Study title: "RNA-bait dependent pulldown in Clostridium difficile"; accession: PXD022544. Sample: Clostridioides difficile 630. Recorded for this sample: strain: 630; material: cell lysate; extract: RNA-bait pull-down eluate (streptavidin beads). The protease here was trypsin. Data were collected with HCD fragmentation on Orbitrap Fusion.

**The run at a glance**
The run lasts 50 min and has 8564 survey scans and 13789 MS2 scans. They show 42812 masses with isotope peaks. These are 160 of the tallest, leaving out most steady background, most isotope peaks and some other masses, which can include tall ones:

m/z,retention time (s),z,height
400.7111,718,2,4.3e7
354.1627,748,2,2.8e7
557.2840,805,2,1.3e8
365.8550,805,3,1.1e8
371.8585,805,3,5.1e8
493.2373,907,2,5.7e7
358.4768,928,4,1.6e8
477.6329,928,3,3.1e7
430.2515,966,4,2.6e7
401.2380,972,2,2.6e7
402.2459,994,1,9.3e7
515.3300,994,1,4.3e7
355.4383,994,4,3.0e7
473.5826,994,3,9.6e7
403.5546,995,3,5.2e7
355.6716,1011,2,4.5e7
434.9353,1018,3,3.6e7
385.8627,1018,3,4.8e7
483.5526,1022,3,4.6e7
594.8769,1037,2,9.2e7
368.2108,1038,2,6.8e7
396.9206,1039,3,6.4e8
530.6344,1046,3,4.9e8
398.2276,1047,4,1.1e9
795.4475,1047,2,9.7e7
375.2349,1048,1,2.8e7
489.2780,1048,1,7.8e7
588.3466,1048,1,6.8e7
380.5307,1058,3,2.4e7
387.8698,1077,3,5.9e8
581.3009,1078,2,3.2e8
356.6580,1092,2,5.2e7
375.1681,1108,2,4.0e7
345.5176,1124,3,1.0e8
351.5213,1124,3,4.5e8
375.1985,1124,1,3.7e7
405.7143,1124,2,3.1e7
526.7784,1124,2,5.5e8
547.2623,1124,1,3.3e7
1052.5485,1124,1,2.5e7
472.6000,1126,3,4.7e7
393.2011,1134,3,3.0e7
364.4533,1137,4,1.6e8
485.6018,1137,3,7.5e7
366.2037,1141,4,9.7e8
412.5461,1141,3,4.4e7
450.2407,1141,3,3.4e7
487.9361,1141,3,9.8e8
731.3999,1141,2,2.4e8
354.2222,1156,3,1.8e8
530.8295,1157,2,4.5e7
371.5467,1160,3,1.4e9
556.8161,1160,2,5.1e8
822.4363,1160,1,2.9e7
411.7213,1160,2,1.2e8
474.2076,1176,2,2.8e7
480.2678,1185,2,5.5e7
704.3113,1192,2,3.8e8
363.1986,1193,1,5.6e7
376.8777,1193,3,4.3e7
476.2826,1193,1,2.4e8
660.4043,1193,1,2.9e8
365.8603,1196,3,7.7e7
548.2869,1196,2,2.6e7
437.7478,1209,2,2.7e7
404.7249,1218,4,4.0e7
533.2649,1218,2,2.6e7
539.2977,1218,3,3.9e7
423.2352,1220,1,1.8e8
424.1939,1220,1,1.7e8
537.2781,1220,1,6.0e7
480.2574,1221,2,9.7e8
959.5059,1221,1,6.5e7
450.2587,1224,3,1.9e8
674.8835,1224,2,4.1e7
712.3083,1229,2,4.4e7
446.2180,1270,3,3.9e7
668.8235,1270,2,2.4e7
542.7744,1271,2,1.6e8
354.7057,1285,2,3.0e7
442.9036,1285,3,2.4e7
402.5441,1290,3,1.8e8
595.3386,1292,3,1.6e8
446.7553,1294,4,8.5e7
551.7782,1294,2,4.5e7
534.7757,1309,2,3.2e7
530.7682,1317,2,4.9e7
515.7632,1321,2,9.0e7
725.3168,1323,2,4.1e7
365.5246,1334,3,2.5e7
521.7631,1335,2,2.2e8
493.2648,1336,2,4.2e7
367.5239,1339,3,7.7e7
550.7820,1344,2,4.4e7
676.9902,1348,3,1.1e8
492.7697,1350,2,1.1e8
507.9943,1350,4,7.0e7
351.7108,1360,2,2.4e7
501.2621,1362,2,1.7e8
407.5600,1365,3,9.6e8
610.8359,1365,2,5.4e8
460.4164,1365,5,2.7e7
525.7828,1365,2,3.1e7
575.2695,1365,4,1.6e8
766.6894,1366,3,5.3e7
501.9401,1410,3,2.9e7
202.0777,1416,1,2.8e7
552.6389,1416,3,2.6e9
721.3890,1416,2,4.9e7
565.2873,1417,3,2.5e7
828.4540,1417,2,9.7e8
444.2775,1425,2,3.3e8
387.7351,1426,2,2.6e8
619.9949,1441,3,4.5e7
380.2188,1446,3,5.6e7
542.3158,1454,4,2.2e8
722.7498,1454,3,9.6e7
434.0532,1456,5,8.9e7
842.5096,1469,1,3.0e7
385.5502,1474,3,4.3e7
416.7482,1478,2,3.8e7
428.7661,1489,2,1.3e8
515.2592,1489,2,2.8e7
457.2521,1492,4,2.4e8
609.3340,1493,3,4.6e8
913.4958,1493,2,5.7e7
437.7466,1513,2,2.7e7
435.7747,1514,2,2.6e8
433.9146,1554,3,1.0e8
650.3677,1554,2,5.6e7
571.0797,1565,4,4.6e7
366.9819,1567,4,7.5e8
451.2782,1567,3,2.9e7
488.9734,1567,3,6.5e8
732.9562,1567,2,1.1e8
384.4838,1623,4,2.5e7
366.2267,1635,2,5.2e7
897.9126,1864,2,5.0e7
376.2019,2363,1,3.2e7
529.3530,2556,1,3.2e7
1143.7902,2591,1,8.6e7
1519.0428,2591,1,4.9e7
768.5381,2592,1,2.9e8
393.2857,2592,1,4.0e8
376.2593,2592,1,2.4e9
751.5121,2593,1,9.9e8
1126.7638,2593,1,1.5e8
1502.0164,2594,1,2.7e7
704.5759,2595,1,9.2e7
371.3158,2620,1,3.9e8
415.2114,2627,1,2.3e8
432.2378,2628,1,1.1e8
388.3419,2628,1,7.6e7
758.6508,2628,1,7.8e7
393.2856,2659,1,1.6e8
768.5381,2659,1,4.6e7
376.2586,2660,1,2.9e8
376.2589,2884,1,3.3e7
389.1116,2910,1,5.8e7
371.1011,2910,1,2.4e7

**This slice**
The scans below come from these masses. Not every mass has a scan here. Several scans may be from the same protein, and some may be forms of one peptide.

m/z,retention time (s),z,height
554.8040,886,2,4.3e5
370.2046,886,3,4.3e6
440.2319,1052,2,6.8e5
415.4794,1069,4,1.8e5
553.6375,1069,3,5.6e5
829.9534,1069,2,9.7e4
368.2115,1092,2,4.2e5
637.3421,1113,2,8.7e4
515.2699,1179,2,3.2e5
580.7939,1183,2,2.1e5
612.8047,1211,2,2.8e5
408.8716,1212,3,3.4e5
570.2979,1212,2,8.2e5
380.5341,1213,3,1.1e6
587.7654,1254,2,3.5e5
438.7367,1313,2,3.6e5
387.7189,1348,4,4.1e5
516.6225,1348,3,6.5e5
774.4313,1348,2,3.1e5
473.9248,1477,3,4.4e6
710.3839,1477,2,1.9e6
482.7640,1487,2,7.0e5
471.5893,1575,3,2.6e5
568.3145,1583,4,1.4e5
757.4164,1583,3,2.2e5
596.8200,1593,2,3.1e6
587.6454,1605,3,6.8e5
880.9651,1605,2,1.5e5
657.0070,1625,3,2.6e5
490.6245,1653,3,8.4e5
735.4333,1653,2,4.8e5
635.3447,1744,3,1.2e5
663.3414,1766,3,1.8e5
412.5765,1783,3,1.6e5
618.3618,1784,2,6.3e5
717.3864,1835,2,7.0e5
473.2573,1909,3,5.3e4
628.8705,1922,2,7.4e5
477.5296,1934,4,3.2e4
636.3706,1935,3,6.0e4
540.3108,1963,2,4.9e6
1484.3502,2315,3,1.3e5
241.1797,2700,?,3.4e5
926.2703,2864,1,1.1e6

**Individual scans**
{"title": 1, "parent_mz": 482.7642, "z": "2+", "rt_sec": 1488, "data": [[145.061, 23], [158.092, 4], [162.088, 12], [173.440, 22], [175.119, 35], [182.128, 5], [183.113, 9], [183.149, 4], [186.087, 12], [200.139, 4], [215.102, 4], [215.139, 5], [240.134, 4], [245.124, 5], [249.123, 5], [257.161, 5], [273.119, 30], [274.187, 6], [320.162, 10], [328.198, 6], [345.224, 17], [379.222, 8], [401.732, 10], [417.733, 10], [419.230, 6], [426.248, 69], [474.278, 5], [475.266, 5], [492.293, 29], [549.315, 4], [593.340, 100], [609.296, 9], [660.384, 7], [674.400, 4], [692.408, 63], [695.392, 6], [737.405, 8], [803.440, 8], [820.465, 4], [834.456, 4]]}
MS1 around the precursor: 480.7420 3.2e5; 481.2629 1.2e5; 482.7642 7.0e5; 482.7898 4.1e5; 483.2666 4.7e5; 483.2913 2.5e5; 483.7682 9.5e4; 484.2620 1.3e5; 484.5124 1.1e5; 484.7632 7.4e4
Assignments:
175.119,y1 +R
274.187,y2 +V
345.224,y3 +A
492.293,y4 +F
593.340,y5 +T
692.408,y6 +V
820.465,y7 +Q
145.061,b2 +SG
273.119,b3 +Q
158.092,y1-NH3
257.161,y2-NH3
328.198,y3-NH3
475.266,y4-NH3
674.400,y6-H2O
803.440,y7-NH3
401.732,y7-H2O++
245.124,a3
186.087,int GQ
249.123,int TF
320.162,int TFA
419.230,int VTFA
Putative IDs:
1) SGQVTFAVR [99%]

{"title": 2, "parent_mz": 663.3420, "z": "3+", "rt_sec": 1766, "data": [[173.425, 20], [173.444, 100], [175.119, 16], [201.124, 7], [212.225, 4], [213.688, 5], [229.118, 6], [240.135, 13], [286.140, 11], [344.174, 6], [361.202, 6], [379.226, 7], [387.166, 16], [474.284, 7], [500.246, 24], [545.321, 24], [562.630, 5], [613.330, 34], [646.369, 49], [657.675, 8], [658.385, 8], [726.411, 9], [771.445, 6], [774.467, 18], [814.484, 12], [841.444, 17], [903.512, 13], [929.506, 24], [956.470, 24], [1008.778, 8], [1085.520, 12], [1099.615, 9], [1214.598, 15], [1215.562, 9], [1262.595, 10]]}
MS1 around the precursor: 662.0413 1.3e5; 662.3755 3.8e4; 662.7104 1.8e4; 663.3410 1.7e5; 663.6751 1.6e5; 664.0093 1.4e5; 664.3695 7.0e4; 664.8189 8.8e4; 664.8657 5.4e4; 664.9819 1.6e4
Assignments:
175.119,y1 +R
361.202,y2 +W
474.284,y3 +L
545.321,y4 +A
646.369,y5 +T
774.467,y6 +K
903.512,y7 +E
1262.595,y10 +DDE
387.166,b3 +RDD
500.246,b4 +L
613.330,b5 +L
726.411,b6 +L
841.444,b7 +D
956.470,b8 +D
1085.520,b9 +E
344.174,y2-NH3
379.226,y6-NH3++
657.675,precursor-NH3+++
201.124,int DL-CO
229.118,int DL
Putative IDs:
1) RDDLLLDDEEKTALWR [99%]

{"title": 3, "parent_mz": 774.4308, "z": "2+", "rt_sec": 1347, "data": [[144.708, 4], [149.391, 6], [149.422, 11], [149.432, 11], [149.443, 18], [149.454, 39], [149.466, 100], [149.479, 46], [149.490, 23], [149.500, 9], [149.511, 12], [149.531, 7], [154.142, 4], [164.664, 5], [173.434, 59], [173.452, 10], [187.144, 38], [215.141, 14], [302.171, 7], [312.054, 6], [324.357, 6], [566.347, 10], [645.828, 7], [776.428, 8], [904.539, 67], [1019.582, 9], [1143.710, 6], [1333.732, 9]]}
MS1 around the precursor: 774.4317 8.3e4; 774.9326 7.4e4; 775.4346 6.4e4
Assignments:
566.347,y5
904.539,y9
1019.582,y10 +D
1333.732,y14
215.141,b2 +TL
302.171,b3 +S
187.144,a2
Putative IDs:
1) TLSGGIDPGALHGPKK [90%]

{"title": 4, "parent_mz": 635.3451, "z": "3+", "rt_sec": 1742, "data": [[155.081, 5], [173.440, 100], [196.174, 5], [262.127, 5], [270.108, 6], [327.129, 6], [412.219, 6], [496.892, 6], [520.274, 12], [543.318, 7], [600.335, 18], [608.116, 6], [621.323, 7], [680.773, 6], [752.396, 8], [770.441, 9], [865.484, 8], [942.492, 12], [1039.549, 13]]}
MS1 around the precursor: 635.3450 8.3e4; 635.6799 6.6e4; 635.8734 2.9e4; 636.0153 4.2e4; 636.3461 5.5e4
Assignments:
543.318,y5
600.335,y6 +G
770.441,y8 +GI
942.492,y10 +GD
1039.549,y11 +P
520.274,y11++
752.396,b6
865.484,b7 +I
270.108,int PGD
327.129,int PGDG
Putative IDs:
1) M(ox)YKVTLIPGDGIGPEVAK [90%]

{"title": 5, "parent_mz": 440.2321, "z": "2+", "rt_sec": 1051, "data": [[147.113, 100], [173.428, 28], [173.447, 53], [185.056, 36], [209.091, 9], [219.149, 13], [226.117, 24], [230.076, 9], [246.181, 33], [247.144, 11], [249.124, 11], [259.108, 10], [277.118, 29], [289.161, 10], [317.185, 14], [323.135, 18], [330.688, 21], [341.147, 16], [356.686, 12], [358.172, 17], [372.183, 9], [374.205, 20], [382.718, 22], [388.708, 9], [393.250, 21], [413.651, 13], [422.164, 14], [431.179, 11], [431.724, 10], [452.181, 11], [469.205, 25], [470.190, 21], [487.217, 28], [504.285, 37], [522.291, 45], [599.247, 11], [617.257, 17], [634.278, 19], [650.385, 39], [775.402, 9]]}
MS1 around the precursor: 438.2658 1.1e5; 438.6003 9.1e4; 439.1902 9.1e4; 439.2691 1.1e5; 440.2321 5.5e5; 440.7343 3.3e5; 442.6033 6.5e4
Assignments:
147.113,y1 +K
246.181,y2 +V
393.250,y3 +F
522.291,y4 +E
650.385,y5 +K
382.718,y6++ +N
230.076,b2 +DN
358.172,b3 +K
487.217,b4 +E
634.278,b5 +F
504.285,y4-H2O
317.185,y5-NH3++
374.205,y6-NH3++
341.147,b3-NH3
469.205,b4-H2O
470.190,b4-NH3
617.257,b5-NH3
431.724,precursor-NH3++
219.149,int FV-CO
247.144,int FV
249.124,int EF-CO
259.108,int EF-H2O
277.118,int EF
Putative IDs:
1) DNKEFVK [99%]

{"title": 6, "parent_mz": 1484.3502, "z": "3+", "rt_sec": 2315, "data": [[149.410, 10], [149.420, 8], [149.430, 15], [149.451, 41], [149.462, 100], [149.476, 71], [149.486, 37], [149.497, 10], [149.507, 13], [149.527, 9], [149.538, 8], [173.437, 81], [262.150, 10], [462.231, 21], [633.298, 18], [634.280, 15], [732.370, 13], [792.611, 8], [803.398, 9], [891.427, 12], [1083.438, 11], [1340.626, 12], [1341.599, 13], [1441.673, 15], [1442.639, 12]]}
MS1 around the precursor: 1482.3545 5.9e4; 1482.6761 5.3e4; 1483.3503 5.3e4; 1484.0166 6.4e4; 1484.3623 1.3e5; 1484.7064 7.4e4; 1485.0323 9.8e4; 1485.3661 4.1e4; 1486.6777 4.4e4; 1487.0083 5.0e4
Assignments: none
Putative IDs: unknown

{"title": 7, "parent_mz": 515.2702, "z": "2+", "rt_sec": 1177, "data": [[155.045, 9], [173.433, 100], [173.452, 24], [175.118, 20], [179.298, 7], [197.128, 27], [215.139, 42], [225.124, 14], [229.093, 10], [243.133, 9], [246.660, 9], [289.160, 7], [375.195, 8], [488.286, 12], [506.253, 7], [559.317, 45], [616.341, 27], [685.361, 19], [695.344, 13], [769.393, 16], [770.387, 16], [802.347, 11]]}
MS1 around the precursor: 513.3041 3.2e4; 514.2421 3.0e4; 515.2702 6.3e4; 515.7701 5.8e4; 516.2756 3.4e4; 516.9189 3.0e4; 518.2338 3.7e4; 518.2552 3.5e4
Assignments:
375.195,y3 +NNK
488.286,y4 +L
616.341,y5 +Q
769.393,b7
Putative IDs:
1) AVENQLNNK [85%]

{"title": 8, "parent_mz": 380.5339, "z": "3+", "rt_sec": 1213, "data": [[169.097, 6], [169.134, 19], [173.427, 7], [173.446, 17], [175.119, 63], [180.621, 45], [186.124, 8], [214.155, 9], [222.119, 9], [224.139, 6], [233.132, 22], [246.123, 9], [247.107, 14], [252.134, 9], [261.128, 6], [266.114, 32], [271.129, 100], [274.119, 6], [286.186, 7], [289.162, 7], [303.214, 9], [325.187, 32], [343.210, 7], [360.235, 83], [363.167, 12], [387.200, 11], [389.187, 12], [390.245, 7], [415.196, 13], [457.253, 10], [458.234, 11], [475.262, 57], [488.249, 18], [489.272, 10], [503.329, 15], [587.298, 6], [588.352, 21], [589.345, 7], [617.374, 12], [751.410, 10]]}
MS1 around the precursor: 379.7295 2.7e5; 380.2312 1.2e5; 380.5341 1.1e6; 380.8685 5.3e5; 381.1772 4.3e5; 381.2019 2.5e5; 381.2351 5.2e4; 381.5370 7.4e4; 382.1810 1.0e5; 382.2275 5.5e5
Assignments:
175.119,y1 +R
303.214,y2 +K
360.235,y3 +G
180.621,y3++
475.262,y4 +D
588.352,y5 +I
751.410,y6 +Y
261.128,b2 +M(ox)I
389.187,b3 +Q
286.186,y2-NH3
343.210,y3-NH3
457.253,y4-H2O
458.234,y4-NH3
325.187,b3-CH4SO
488.249,b4-CH4SO
233.132,a2
186.124,int GK
Putative IDs:
1) M(ox)IQYIDGKR [99%]

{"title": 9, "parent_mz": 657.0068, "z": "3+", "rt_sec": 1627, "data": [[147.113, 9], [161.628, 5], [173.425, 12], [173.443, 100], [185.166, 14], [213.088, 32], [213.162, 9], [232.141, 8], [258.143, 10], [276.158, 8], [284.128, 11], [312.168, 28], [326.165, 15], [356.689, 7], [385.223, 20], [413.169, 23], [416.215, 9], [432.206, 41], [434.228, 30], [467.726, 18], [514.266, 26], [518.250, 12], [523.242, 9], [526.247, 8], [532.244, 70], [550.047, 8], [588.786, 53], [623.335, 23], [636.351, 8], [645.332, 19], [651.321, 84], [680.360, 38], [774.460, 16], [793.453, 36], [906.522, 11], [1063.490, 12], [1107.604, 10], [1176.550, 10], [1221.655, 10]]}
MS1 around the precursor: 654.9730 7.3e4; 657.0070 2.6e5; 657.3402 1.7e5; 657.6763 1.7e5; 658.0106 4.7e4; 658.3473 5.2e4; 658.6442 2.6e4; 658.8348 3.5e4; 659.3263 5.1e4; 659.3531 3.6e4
Assignments:
147.113,y1 +K
276.158,y2 +E
434.228,y4 +GT
680.360,y6 +FV
793.453,y7 +I
906.522,y8 +I
1221.655,y11 +DAE
385.223,b3 +IRD
514.266,b4 +E
651.321,b5 +H
326.165,b5++
432.206,b7++ +PD
467.726,b8++ +A
1063.490,b9 +E
532.244,b9++
1176.550,b10 +I
588.786,b10++
645.332,b11++ +I
258.143,y2-H2O
416.215,y4-H2O
523.242,b9-H2O++
213.088,int PD
284.128,int PDA
413.169,int PDAE
Putative IDs:
1) IRDEHPDAEIIFVGTEK [99%]

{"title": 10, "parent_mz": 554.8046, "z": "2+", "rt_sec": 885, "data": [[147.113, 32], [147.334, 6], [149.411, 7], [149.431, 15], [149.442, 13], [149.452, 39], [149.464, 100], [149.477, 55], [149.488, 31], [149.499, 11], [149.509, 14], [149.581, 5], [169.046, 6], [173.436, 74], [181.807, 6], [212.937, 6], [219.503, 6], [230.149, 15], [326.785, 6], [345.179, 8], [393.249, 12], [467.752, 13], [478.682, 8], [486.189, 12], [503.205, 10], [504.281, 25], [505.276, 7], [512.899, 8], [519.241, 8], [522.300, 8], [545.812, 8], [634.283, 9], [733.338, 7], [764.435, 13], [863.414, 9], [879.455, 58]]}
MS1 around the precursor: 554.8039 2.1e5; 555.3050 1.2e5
Against scan 5, this peptide measures about 229.15 Da heavier. The peaks in common include scan 5's y1, y3 and y4. Moved by the same mass: scan 5's b5 to 863.414 (b7 here).
Assignments:
147.113,y1 +K
393.249,y3 +FV
522.300,y4 +E
764.435,y6 +NK
879.455,y7 +D
504.281,y8++ +K
230.149,b2 +TK
345.179,b3 +D
863.414,b7
Putative IDs:
1) TKDNKEFVK [99%]

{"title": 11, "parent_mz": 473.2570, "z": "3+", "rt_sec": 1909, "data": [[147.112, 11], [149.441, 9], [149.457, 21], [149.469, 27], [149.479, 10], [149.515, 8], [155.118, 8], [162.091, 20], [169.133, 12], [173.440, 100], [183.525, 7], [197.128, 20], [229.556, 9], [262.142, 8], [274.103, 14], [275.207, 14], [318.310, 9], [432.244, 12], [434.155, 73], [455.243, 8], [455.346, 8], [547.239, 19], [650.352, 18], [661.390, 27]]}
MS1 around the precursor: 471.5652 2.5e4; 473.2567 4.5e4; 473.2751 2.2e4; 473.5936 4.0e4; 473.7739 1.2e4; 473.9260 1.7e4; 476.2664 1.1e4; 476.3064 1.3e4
Assignments: none
Putative IDs: unassigned

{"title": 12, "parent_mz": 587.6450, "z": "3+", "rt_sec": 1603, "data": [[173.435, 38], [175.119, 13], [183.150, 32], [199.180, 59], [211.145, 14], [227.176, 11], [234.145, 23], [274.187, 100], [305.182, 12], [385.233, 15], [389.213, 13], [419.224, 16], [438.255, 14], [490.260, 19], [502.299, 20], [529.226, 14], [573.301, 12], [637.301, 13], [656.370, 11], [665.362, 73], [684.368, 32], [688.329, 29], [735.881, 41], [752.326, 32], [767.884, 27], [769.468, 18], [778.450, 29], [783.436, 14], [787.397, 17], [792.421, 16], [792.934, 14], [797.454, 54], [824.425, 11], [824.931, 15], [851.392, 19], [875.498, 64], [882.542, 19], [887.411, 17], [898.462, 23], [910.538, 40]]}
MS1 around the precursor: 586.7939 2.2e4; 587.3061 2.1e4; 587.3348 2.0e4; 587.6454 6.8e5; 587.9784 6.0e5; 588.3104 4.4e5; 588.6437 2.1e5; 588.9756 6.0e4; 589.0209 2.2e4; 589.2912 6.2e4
Assignments:
234.145,y2 +SK
305.182,y3 +A
419.224,y4 +N
490.260,y5 +A
637.301,y6 +M(ox)
752.326,y7 +D
851.392,y8 +V
767.884,y14++
824.425,y15++ +L
227.176,b2 +LL
684.368,b6
797.454,b7 +L
910.538,b8 +L
573.301,y6-CH4SO
688.329,y7-CH4SO
787.397,y8-CH4SO
735.881,y14-CH4SO++
792.421,y15-CH4SO++
199.180,a2
656.370,a6
882.542,a8
824.931,y15++ isotope
Putative IDs:
1) LLGDRELLVDM(ox)ANASK [99%]
Looks chimeric with: TKEPGSTGEPLYLDVR, charge 3, m/z 587.97; its peaks: y1 175.119, y2 274.187, y3 389.213, y4 502.299, y5 665.362, y6 778.450, y7 875.498, b9 887.411

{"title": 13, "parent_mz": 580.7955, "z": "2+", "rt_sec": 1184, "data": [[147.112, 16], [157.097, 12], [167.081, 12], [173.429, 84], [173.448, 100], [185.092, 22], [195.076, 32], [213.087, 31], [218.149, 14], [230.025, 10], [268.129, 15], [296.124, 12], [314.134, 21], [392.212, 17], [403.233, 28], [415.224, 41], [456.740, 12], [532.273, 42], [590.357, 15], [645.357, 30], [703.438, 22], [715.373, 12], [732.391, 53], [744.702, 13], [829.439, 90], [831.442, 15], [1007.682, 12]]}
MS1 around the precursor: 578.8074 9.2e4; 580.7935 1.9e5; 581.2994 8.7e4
Assignments:
147.112,y1 +K
218.149,y2 +A
403.233,y4 +GQ
532.273,y5 +E
645.357,y6 +I
732.391,y7 +S
829.439,y8 +P
415.224,y8++
715.373,y7-NH3
456.740,y9-H2O++
213.087,b2-H2O
314.134,b3-H2O
157.097,int PS-CO
167.081,int PS-H2O
185.092,int PS
Putative IDs:
1) ETTPSIEGQAK [99%]

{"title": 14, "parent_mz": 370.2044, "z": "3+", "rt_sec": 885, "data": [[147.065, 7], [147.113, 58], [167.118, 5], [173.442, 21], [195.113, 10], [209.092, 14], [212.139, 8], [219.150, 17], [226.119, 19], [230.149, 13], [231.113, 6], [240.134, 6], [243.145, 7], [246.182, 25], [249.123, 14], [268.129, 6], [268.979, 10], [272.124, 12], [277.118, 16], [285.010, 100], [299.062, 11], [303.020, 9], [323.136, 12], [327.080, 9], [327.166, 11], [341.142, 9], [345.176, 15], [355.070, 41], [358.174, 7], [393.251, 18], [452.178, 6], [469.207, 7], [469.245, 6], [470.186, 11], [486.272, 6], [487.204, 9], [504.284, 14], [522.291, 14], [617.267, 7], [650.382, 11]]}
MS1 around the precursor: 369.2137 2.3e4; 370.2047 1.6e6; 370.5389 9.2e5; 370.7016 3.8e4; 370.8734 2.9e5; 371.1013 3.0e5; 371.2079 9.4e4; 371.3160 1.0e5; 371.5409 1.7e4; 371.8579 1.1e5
The same neutral mass as scan 10, at another charge and at about the same time. Recurring here: that scan's b2, b3, y1, y3, y4 and y8++.
Assignments:
147.113,y1 +K
246.182,y2 +V
393.251,y3 +F
522.291,y4 +E
650.382,y5 +K
504.284,y8++ +KDN
230.149,b2 +TK
345.176,b3 +D
212.139,b2-H2O
327.166,b3-H2O
358.174,int KDN
Putative IDs:
1) TKDNKEFVK [99%]

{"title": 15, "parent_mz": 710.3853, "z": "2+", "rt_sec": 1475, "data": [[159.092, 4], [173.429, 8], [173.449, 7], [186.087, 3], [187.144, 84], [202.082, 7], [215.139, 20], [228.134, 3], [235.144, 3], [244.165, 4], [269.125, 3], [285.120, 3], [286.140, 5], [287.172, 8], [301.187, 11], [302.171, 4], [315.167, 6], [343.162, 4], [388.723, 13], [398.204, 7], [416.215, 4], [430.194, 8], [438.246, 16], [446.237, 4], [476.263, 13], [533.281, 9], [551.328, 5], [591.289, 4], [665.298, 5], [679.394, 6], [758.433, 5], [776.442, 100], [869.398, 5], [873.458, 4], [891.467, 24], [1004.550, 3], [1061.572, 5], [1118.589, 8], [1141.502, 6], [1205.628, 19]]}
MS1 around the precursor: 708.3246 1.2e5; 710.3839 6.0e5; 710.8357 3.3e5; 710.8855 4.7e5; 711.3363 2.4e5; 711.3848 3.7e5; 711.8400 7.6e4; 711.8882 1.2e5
Against scan 3, this peptide measures about 128.09 Da lighter. Recurring here: that scan's b2 and b3. Moved by the same mass: that scan's y5 to 438.246 (y4 here), y9 to 776.442 (y8 here), y14 to 1205.628 (y13 here).
Assignments:
244.165,y2 +PK
301.187,y3 +G
438.246,y4 +H
551.328,y5 +L
679.394,y7 +GA
776.442,y8 +P
388.723,y8++
891.467,y9 +D
446.237,y9++
1004.550,y10 +I
1061.572,y11 +G
1118.589,y12 +G
1205.628,y13 +S
215.139,b2 +TL
302.171,b3 +S
416.215,b5 +GG
873.458,y9-H2O
398.204,b5-H2O
187.144,a2
202.082,int SGG
228.134,int GGI
286.140,int GID
315.167,int LSGG
343.162,int GGID
476.263,int PGALH
533.281,int PGALHG
Putative IDs:
1) TLSGGIDPGALHGPK [99%]

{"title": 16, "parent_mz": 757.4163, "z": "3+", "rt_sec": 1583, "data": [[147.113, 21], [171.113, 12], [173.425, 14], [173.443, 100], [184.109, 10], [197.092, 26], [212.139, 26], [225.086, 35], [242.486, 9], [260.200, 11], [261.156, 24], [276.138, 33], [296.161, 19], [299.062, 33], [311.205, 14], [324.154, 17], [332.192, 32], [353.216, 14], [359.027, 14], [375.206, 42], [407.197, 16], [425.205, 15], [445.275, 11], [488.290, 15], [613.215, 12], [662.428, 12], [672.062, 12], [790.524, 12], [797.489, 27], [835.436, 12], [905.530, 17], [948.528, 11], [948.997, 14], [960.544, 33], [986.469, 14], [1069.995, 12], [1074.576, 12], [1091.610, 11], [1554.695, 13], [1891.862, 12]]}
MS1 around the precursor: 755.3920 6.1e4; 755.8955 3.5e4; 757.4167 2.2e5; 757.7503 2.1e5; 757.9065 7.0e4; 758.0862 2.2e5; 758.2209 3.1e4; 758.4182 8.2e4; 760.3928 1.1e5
Assignments:
147.113,y1 +K
261.156,y2 +N
332.192,y3 +A
445.275,y4 +I
797.489,y8
960.544,y9 +Y
835.436,y18++
948.528,y20++ +LL
276.138,b2 +M(ox)K
375.206,b3 +V
488.290,b4 +L
212.139,b2-CH4SO
353.216,int PAIA
Putative IDs:
1) M(ox)KVLLSGGGTGGHVYPAIAIANK [99%]

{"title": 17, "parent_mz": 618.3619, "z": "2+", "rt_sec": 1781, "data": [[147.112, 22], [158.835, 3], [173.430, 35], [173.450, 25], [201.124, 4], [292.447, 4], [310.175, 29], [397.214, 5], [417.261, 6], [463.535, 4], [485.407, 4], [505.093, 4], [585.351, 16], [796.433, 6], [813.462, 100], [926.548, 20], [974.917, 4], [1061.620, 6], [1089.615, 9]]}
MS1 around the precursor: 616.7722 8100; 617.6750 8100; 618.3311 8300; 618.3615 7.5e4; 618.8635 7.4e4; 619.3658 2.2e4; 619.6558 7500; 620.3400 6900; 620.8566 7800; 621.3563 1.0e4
Assignments:
147.112,y1 +K
310.175,y2 +Y
417.261,b3 +RIF
585.351,b5 +PA
813.462,b7 +ID
926.548,b8 +I
1089.615,b9 +Y
796.433,b7-NH3
1061.620,a9
Putative IDs:
1) RIFPAIDIYK [99%]

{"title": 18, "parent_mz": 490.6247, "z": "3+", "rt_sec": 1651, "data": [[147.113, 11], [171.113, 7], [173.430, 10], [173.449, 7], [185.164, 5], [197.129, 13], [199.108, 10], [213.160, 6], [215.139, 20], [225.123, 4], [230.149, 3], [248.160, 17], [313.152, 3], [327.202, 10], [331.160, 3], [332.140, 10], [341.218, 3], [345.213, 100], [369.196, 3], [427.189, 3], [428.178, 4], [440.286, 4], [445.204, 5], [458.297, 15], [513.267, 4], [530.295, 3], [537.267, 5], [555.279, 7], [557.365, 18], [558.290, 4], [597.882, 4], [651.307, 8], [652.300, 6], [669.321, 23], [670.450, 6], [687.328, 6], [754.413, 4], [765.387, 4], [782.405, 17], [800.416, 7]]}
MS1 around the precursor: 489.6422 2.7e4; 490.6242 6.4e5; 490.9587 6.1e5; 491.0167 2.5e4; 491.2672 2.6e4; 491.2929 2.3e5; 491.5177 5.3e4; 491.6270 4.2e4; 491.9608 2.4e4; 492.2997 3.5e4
Assignments:
147.113,y1 +K
248.160,y2 +T
345.213,y3 +P
458.297,y4 +I
557.365,y5 +V
670.450,y6 +I
687.328,b6
800.416,b7 +I
230.149,y2-H2O
327.202,y3-H2O
440.286,y4-H2O
225.123,b2-H2O
555.279,b5-H2O
669.321,b6-H2O
782.405,b7-H2O
215.139,a2
171.113,int PT-CO
185.164,int IV-CO
199.108,int PT
213.160,int IV
313.152,int SDK-H2O
331.160,int SDK
341.218,int NII
445.204,int SDKN
Putative IDs:
1) ELSDKNIIVIPTK [99%]

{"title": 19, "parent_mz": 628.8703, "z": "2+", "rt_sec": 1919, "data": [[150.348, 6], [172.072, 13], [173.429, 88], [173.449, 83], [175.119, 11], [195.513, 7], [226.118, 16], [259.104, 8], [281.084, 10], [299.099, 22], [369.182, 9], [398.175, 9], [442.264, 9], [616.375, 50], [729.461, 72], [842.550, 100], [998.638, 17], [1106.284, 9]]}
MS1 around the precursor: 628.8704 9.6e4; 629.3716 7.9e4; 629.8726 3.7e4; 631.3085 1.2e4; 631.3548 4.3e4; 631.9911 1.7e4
Assignments:
175.119,y1 +R
616.375,y5
729.461,y6 +L
842.550,y7 +I
998.638,y9 +GV
172.072,b2 +GN
259.104,b3 +S
299.099,b4-NH3
442.264,int ILSQ
Putative IDs:
1) GNSGVILSQIIR [99%]

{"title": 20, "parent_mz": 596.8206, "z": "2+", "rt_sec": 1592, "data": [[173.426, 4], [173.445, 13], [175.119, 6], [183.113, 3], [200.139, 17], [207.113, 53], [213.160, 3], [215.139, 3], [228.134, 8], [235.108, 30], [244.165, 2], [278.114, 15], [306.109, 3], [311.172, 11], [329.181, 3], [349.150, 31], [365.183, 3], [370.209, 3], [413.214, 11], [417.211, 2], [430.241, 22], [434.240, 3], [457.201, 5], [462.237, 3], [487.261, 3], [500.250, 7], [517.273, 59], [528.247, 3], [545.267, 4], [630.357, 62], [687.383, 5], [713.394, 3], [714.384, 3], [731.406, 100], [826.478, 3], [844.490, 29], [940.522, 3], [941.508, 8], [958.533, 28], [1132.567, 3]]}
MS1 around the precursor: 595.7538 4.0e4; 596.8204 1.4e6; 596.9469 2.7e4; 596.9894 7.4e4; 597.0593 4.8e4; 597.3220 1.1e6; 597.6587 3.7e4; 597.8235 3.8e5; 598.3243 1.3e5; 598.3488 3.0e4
Assignments:
175.119,y1 +R
430.241,y4 +PTG
517.273,y5 +S
630.357,y6 +I
731.406,y7 +T
844.490,y8 +L
958.533,y9 +N
235.108,b2 +AY
349.150,b3 +N
462.237,b4 +L
413.214,y4-NH3
500.250,y5-NH3
713.394,y7-H2O
714.384,y7-NH3
826.478,y8-H2O
940.522,y9-H2O
941.508,y9-NH3
545.267,b5-H2O
207.113,a2
434.240,a4
200.139,int NL-CO
215.139,int LT
228.134,int NL
278.114,int YN
311.172,int NLT-H2O
329.181,int NLT
Putative IDs:
1) AYNLTISPTGR [99%]

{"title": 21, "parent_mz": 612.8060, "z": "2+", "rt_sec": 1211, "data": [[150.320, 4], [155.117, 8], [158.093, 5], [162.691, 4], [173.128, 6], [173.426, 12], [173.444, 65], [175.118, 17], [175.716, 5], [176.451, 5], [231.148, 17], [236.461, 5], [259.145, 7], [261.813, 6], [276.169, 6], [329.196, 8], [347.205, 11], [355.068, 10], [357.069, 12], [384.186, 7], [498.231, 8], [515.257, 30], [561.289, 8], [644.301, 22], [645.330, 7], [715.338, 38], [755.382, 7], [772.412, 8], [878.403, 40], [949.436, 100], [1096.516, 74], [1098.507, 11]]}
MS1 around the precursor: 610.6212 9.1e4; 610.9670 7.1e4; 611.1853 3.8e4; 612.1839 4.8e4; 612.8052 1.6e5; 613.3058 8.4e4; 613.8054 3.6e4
Assignments:
175.118,y1 +R
515.257,y5
644.301,y6 +E
715.338,y7 +A
878.403,y8 +Y
949.436,y9 +A
1096.516,y10 +F
276.169,b2 +KF
347.205,b3 +A
384.186,b7++
158.093,y1-NH3
498.231,y5-NH3
259.145,b2-NH3
329.196,b3-H2O
Putative IDs:
1) KFAYAEGGPER [99%]

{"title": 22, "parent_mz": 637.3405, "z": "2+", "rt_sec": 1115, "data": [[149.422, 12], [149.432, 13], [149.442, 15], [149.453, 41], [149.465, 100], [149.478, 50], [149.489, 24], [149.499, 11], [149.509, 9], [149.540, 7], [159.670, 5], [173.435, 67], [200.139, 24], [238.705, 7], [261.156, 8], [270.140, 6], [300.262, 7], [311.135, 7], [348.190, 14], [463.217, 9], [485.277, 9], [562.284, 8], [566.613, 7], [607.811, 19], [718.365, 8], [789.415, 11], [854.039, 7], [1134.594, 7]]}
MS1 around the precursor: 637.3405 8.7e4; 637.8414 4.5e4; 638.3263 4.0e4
Assignments:
261.156,y3 +GGK
348.190,y4 +S
463.217,y5 +D
562.284,y6 +V
789.415,y9 +AGV
485.277,b4
200.139,a2
Putative IDs:
1) NLKEAGVVDSGGK [99%]

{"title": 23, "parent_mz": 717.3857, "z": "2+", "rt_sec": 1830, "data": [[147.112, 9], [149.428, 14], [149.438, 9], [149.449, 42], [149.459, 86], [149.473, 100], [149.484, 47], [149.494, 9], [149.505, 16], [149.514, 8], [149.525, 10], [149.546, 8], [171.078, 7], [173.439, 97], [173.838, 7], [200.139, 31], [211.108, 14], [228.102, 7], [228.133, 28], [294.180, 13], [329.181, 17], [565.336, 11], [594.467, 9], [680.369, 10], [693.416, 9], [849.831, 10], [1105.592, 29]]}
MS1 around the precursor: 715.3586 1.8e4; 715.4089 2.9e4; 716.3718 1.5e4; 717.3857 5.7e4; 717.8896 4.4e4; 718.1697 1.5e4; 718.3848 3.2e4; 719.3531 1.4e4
Assignments:
147.112,y1 +K
294.180,y2 +F
565.336,y5 +TAV
1105.592,y10
228.133,b2 +NL
329.181,b3 +T
211.108,b2-NH3
200.139,a2
Putative IDs:
1) NLTPESLNTAVFK [90%]

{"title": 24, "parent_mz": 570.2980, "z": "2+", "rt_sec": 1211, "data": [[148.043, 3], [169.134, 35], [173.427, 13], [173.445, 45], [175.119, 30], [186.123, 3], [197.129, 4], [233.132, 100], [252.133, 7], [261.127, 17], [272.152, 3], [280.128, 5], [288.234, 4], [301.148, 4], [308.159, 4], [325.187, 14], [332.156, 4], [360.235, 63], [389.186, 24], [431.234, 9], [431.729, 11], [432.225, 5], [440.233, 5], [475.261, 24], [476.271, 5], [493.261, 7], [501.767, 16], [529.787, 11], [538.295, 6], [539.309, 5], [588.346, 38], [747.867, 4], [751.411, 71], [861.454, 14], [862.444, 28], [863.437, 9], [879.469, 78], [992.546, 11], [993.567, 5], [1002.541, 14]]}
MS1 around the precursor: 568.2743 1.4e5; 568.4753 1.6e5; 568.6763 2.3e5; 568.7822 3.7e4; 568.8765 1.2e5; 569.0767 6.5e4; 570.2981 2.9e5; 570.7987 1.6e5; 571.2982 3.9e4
The same neutral mass as scan 8, in a different charge state and at about the same time. The peaks in common include that scan's b2, b3, y1, y3, y4, y5 and y6.
Assignments:
175.119,y1 +R
360.235,y3 +GK
475.261,y4 +D
588.346,y5 +I
751.411,y6 +Y
879.469,y7 +Q
440.233,y7++
992.546,y8 +I
261.127,b2 +M(ox)I
389.186,b3 +Q
861.454,y7-H2O
862.444,y7-NH3
431.234,y7-H2O++
431.729,y7-NH3++
197.129,b2-CH4SO
325.187,b3-CH4SO
233.132,a2
538.295,precursor-CH4SO++
186.123,int GK
301.148,int DGK
Putative IDs:
1) M(ox)IQYIDGKR [99%]

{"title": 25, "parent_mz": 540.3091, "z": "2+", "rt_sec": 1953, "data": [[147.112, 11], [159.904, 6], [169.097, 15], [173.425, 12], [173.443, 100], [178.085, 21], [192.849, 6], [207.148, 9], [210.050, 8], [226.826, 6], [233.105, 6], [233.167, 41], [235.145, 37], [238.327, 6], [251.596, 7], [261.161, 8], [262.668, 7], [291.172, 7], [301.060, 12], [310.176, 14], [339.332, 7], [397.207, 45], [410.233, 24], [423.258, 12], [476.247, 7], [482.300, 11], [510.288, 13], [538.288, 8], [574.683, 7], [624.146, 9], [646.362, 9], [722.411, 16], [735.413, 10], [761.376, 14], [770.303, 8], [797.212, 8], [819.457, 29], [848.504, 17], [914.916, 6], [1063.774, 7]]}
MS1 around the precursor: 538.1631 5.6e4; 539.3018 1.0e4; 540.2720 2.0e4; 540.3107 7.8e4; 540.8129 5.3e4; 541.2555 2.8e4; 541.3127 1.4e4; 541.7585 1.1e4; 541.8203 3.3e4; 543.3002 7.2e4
Compared with scan 17, this peptide measures about 156.11 Da lighter. Shared peaks include that scan's y1 and y2. Moved by the same mass: scan 17's b3 to 261.161 (b2 here).
Assignments:
147.112,y1 +K
310.176,y2 +Y
423.258,y3 +I
538.288,y4 +D
722.411,y6 +AI
819.457,y7 +P
410.233,y7++
261.161,b2 +IF
233.167,a2
397.207,int PAID
510.288,int PAIDI
Putative IDs:
1) IFPAIDIYK [99%]

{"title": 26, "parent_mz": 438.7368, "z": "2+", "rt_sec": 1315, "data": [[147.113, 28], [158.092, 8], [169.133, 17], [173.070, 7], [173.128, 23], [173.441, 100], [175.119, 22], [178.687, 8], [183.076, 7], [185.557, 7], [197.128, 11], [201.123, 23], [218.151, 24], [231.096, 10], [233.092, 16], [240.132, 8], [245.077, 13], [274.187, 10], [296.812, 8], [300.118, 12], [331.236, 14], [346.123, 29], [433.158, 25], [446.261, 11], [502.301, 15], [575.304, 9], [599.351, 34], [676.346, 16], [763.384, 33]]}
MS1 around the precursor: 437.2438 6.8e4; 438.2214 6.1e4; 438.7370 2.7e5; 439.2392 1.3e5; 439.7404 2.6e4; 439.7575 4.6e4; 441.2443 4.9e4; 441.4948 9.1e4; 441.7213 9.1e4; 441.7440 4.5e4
Assignments:
147.113,y1 +K
218.151,y2 +A
331.236,y3 +L
446.261,y4 +D
575.304,y5 +E
676.346,y6 +T
763.384,y7 +S
201.123,b2 +LS
173.128,a2
346.123,int TED
433.158,int STED
Putative IDs:
1) LSTEDLAK [99%]

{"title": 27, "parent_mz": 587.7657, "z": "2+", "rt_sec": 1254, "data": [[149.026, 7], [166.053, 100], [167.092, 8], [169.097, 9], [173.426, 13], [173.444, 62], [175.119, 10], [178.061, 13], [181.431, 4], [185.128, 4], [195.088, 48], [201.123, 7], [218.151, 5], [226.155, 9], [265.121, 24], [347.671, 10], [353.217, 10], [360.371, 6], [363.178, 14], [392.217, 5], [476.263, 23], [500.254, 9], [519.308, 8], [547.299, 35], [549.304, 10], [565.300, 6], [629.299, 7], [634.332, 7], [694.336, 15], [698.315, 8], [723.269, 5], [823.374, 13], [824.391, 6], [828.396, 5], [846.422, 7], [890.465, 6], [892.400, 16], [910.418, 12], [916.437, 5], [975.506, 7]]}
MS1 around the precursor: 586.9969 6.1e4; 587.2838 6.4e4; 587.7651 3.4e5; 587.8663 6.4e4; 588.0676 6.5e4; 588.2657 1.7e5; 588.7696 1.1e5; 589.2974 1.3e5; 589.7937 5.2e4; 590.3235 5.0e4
Assignments:
166.053,y1 +M(ox)
265.121,y2 +V
195.088,b2 +GH
363.178,b4 +PA
476.263,b5 +L
547.299,b6 +A
694.336,b7 +M(ox)
347.671,b7++
823.374,b8 +E
910.418,b9 +S
201.123,y2-CH4SO
892.400,b9-H2O
167.092,a2
519.308,a6
169.097,int PA
185.128,int AL
353.217,int PALA
500.254,int PALAM(ox)
629.299,int PALAM(ox)E
Putative IDs:
1) GHPALAM(ox)ESVM(ox) [99%]

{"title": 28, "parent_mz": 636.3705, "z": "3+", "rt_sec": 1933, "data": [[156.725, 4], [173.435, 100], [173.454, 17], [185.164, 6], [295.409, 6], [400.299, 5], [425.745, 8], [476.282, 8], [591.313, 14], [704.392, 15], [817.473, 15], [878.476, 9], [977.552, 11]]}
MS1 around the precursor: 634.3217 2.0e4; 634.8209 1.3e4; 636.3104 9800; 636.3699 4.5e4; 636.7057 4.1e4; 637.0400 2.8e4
Assignments:
476.282,y4
591.313,y5 +D
704.392,y6 +L
817.473,y7 +L
878.476,b8
977.552,b9 +V
185.164,a2
Putative IDs:
1) LVEHGKDVVILLDSITR [90%]

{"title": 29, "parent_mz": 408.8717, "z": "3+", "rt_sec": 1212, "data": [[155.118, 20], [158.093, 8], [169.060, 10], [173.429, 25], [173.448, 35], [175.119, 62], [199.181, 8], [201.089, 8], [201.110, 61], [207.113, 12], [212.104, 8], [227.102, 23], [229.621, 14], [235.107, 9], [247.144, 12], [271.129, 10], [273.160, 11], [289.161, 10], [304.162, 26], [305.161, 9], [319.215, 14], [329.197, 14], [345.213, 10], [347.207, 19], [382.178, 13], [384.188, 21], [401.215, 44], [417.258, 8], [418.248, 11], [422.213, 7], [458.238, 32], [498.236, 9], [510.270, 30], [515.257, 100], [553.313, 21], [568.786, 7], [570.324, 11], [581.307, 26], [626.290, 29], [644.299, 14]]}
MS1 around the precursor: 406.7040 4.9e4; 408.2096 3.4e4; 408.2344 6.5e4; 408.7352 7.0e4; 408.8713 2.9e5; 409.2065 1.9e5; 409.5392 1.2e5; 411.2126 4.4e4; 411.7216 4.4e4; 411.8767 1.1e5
Same neutral mass as scan 21, in a different charge state and at about the same time. Shared peaks include scan 21's b3, b7++, y1, y5 and y6.
Assignments:
175.119,y1 +R
304.162,y2 +E
401.215,y3 +P
201.110,y3++
458.238,y4 +G
229.621,y4++
515.257,y5 +G
644.299,y6 +E
347.207,b3 +KFA
510.270,b4 +Y
581.307,b5 +A
384.188,b7++ +EG
158.093,y1-NH3
498.236,y5-NH3
626.290,y6-H2O
329.197,b3-H2O
319.215,a3
553.313,a5
207.113,int AY-CO
212.104,int GGP
227.102,int PE
235.107,int AY
382.178,int FAY
Putative IDs:
1) KFAYAEGGPER [99%]

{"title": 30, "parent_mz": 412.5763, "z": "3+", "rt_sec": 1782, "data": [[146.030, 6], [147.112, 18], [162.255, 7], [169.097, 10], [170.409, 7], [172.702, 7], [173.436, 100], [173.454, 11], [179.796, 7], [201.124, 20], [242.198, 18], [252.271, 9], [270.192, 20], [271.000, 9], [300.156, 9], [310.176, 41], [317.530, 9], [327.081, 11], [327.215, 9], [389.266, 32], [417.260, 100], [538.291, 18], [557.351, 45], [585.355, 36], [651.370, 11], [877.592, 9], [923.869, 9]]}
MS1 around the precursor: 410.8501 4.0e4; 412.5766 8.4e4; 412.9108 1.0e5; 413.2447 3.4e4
The same neutral mass as scan 17, at another charge and at about the same time. Recurring here: scan 17's b3, b5, y1 and y2.
Assignments:
147.112,y1 +K
310.176,y2 +Y
538.291,y4 +DI
651.370,y5 +I
270.192,b2 +RI
417.260,b3 +F
585.355,b5 +PA
242.198,a2
389.266,a3
557.351,a5
169.097,int PA
300.156,int AID
Putative IDs:
1) RIFPAIDIYK [99%]

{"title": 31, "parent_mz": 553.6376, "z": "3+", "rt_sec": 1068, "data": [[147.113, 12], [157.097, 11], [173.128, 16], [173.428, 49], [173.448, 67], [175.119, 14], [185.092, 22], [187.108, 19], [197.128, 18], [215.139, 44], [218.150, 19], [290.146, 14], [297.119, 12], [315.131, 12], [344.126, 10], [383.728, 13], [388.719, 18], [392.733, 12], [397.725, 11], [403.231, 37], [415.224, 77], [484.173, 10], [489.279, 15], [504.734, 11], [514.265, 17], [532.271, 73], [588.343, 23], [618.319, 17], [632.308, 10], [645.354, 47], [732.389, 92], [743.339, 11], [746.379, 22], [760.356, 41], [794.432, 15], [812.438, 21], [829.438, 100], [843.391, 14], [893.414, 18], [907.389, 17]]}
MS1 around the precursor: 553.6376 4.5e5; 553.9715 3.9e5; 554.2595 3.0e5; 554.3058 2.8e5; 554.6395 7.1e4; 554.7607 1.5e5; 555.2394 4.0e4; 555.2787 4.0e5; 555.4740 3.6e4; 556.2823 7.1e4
Against scan 13, the neutral mass is about 498.31 Da heavier. Shared peaks include scan 13's y1, y2, y4, y5, y6, y7, y8 and y8++.
Assignments:
147.113,y1 +K
218.150,y2 +A
403.231,y4 +GQ
532.271,y5 +E
645.354,y6 +I
732.389,y7 +S
829.438,y8 +P
415.224,y8++
514.265,y5-H2O
215.139,a2
157.097,int PS-CO
185.092,int PS
297.119,int EGQ-H2O
315.131,int EGQ
Putative IDs:
1) EIKKETTPSIEGQAK [99%]

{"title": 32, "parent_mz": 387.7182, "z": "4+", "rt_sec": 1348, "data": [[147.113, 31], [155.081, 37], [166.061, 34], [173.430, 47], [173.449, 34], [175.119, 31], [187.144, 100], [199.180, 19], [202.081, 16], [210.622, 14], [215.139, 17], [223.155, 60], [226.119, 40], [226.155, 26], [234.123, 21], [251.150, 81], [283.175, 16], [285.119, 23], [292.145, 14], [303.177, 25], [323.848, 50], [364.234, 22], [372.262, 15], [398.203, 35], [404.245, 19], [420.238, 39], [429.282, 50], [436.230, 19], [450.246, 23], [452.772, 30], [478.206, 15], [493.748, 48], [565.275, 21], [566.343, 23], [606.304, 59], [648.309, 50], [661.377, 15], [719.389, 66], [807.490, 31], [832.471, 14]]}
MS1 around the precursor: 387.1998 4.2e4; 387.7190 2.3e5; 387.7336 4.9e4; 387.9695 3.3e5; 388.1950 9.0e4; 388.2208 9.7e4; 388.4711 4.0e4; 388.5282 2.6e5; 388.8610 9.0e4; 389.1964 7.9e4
Relative to scan 15, the neutral mass is about 128.09 Da heavier. Recurring here: scan 15's b2. Shifted by that mass, divided by the ion's charge: scan 15's y2 to 372.262 (y3 here), y3 to 429.282 (y4 here), y4 to 566.343 (y5 here), y7 to 807.490 (y8 here), y8++ to 452.772 (y9++ here).
Assignments:
147.113,y1 +K
372.262,y3 +PK
429.282,y4 +G
566.343,y5 +H
807.490,y8 +GAL
404.245,y8++
452.772,y9++ +P
215.139,b2 +TL
398.203,b5-H2O
187.144,a2
202.081,int SGG
226.119,int PGA
283.175,int GPK
420.238,int HGPK
Putative IDs:
1) TLSGGIDPGALHGPKK [90%]

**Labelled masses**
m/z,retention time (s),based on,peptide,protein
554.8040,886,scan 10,TKDNKEFVK,rho
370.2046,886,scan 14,TKDNKEFVK,rho
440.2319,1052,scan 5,DNKEFVK,rho
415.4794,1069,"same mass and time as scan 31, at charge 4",EIKKETTPSIEGQAK,murG
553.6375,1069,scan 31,EIKKETTPSIEGQAK,murG
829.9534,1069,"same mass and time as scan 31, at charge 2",EIKKETTPSIEGQAK,murG
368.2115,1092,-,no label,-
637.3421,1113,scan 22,NLKEAGVVDSGGK,Phosphatase (Q182P9)
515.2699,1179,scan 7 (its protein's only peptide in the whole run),AVENQLNNK,Epimerase (A0AAX3GW78) (rests on one peptide)
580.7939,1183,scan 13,ETTPSIEGQAK,murG
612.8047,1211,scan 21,KFAYAEGGPER,CO-methylating acetyl-CoA synthase (Q189S5)
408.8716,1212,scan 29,KFAYAEGGPER,CO-methylating acetyl-CoA synthase (Q189S5)
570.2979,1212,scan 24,M(ox)IQYIDGKR,Phosphatase (Q182P9)
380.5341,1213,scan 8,M(ox)IQYIDGKR,Phosphatase (Q182P9)
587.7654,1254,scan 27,GHPALAM(ox)ESVM(ox),CO-methylating acetyl-CoA synthase (Q189S5)
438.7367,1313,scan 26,LSTEDLAK,Phosphatase (Q182P9)
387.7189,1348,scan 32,TLSGGIDPGALHGPKK,rho
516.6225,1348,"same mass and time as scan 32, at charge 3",TLSGGIDPGALHGPKK,rho
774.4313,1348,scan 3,TLSGGIDPGALHGPKK,rho
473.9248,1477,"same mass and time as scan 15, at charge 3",TLSGGIDPGALHGPK,rho
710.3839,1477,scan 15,TLSGGIDPGALHGPK,rho
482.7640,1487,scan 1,SGQVTFAVR,Phosphatase (Q182P9)
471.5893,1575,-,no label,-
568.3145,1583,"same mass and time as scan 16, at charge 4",M(ox)KVLLSGGGTGGHVYPAIAIANK,murG
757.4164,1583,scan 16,M(ox)KVLLSGGGTGGHVYPAIAIANK,murG
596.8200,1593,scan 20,AYNLTISPTGR,rho
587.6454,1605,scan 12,LLGDRELLVDM(ox)ANASK,murG
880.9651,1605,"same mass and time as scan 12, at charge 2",LLGDRELLVDM(ox)ANASK,murG
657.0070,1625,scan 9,IRDEHPDAEIIFVGTEK,murG
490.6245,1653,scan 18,ELSDKNIIVIPTK,Phosphatase (Q182P9)
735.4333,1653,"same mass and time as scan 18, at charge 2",ELSDKNIIVIPTK,Phosphatase (Q182P9)
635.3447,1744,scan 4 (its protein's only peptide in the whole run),M(ox)YKVTLIPGDGIGPEVAK,icd (rests on one peptide)
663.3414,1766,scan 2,RDDLLLDDEEKTALWR,rho
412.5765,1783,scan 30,RIFPAIDIYK,rho
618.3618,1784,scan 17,RIFPAIDIYK,rho
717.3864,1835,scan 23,NLTPESLNTAVFK,murG
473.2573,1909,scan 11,no label,-
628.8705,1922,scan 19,GNSGVILSQIIR,Phosphatase (Q182P9)
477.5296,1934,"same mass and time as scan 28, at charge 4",LVEHGKDVVILLDSITR,rho
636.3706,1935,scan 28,LVEHGKDVVILLDSITR,rho
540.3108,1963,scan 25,IFPAIDIYK,rho
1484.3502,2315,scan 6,no label,-
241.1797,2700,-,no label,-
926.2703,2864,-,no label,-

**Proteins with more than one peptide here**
- Scans 1, 8, 18, 19, 22, 24 and 26: 6 peptides of Phosphatase (CD630_25610, Q182P9). These scans cover residues 1-9, 81-92, 104-111, 177-189, 399-411 and 445-453 of its 547 residues.
- Scans 2, 3, 5, 10, 14, 15, 17, 20, 25, 28, 30 and 32: 9 peptides of Transcription termination factor Rho (rho, Q180Y6). These scans cover residues 363-379, 383-409, 463-472, 477-492 and 516-524 of its 529 residues.
- Scans 9, 12, 13, 16, 23 and 31: 6 peptides of UDP-N-acetylglucosamine--N-acetylmuramyl-(pentapeptide) pyrophosphoryl-undecaprenol N-acetylglucosamine transferase (murG, Q182Y6). These scans cover residues 2-41, 319-347 and 388-402 of its 409 residues.
- Scans 21, 27 and 29: 2 peptides of CO-methylating acetyl-CoA synthase (CD630_07280, Q189S5). These scans cover residues 635-645 and 698-708 of its 708 residues.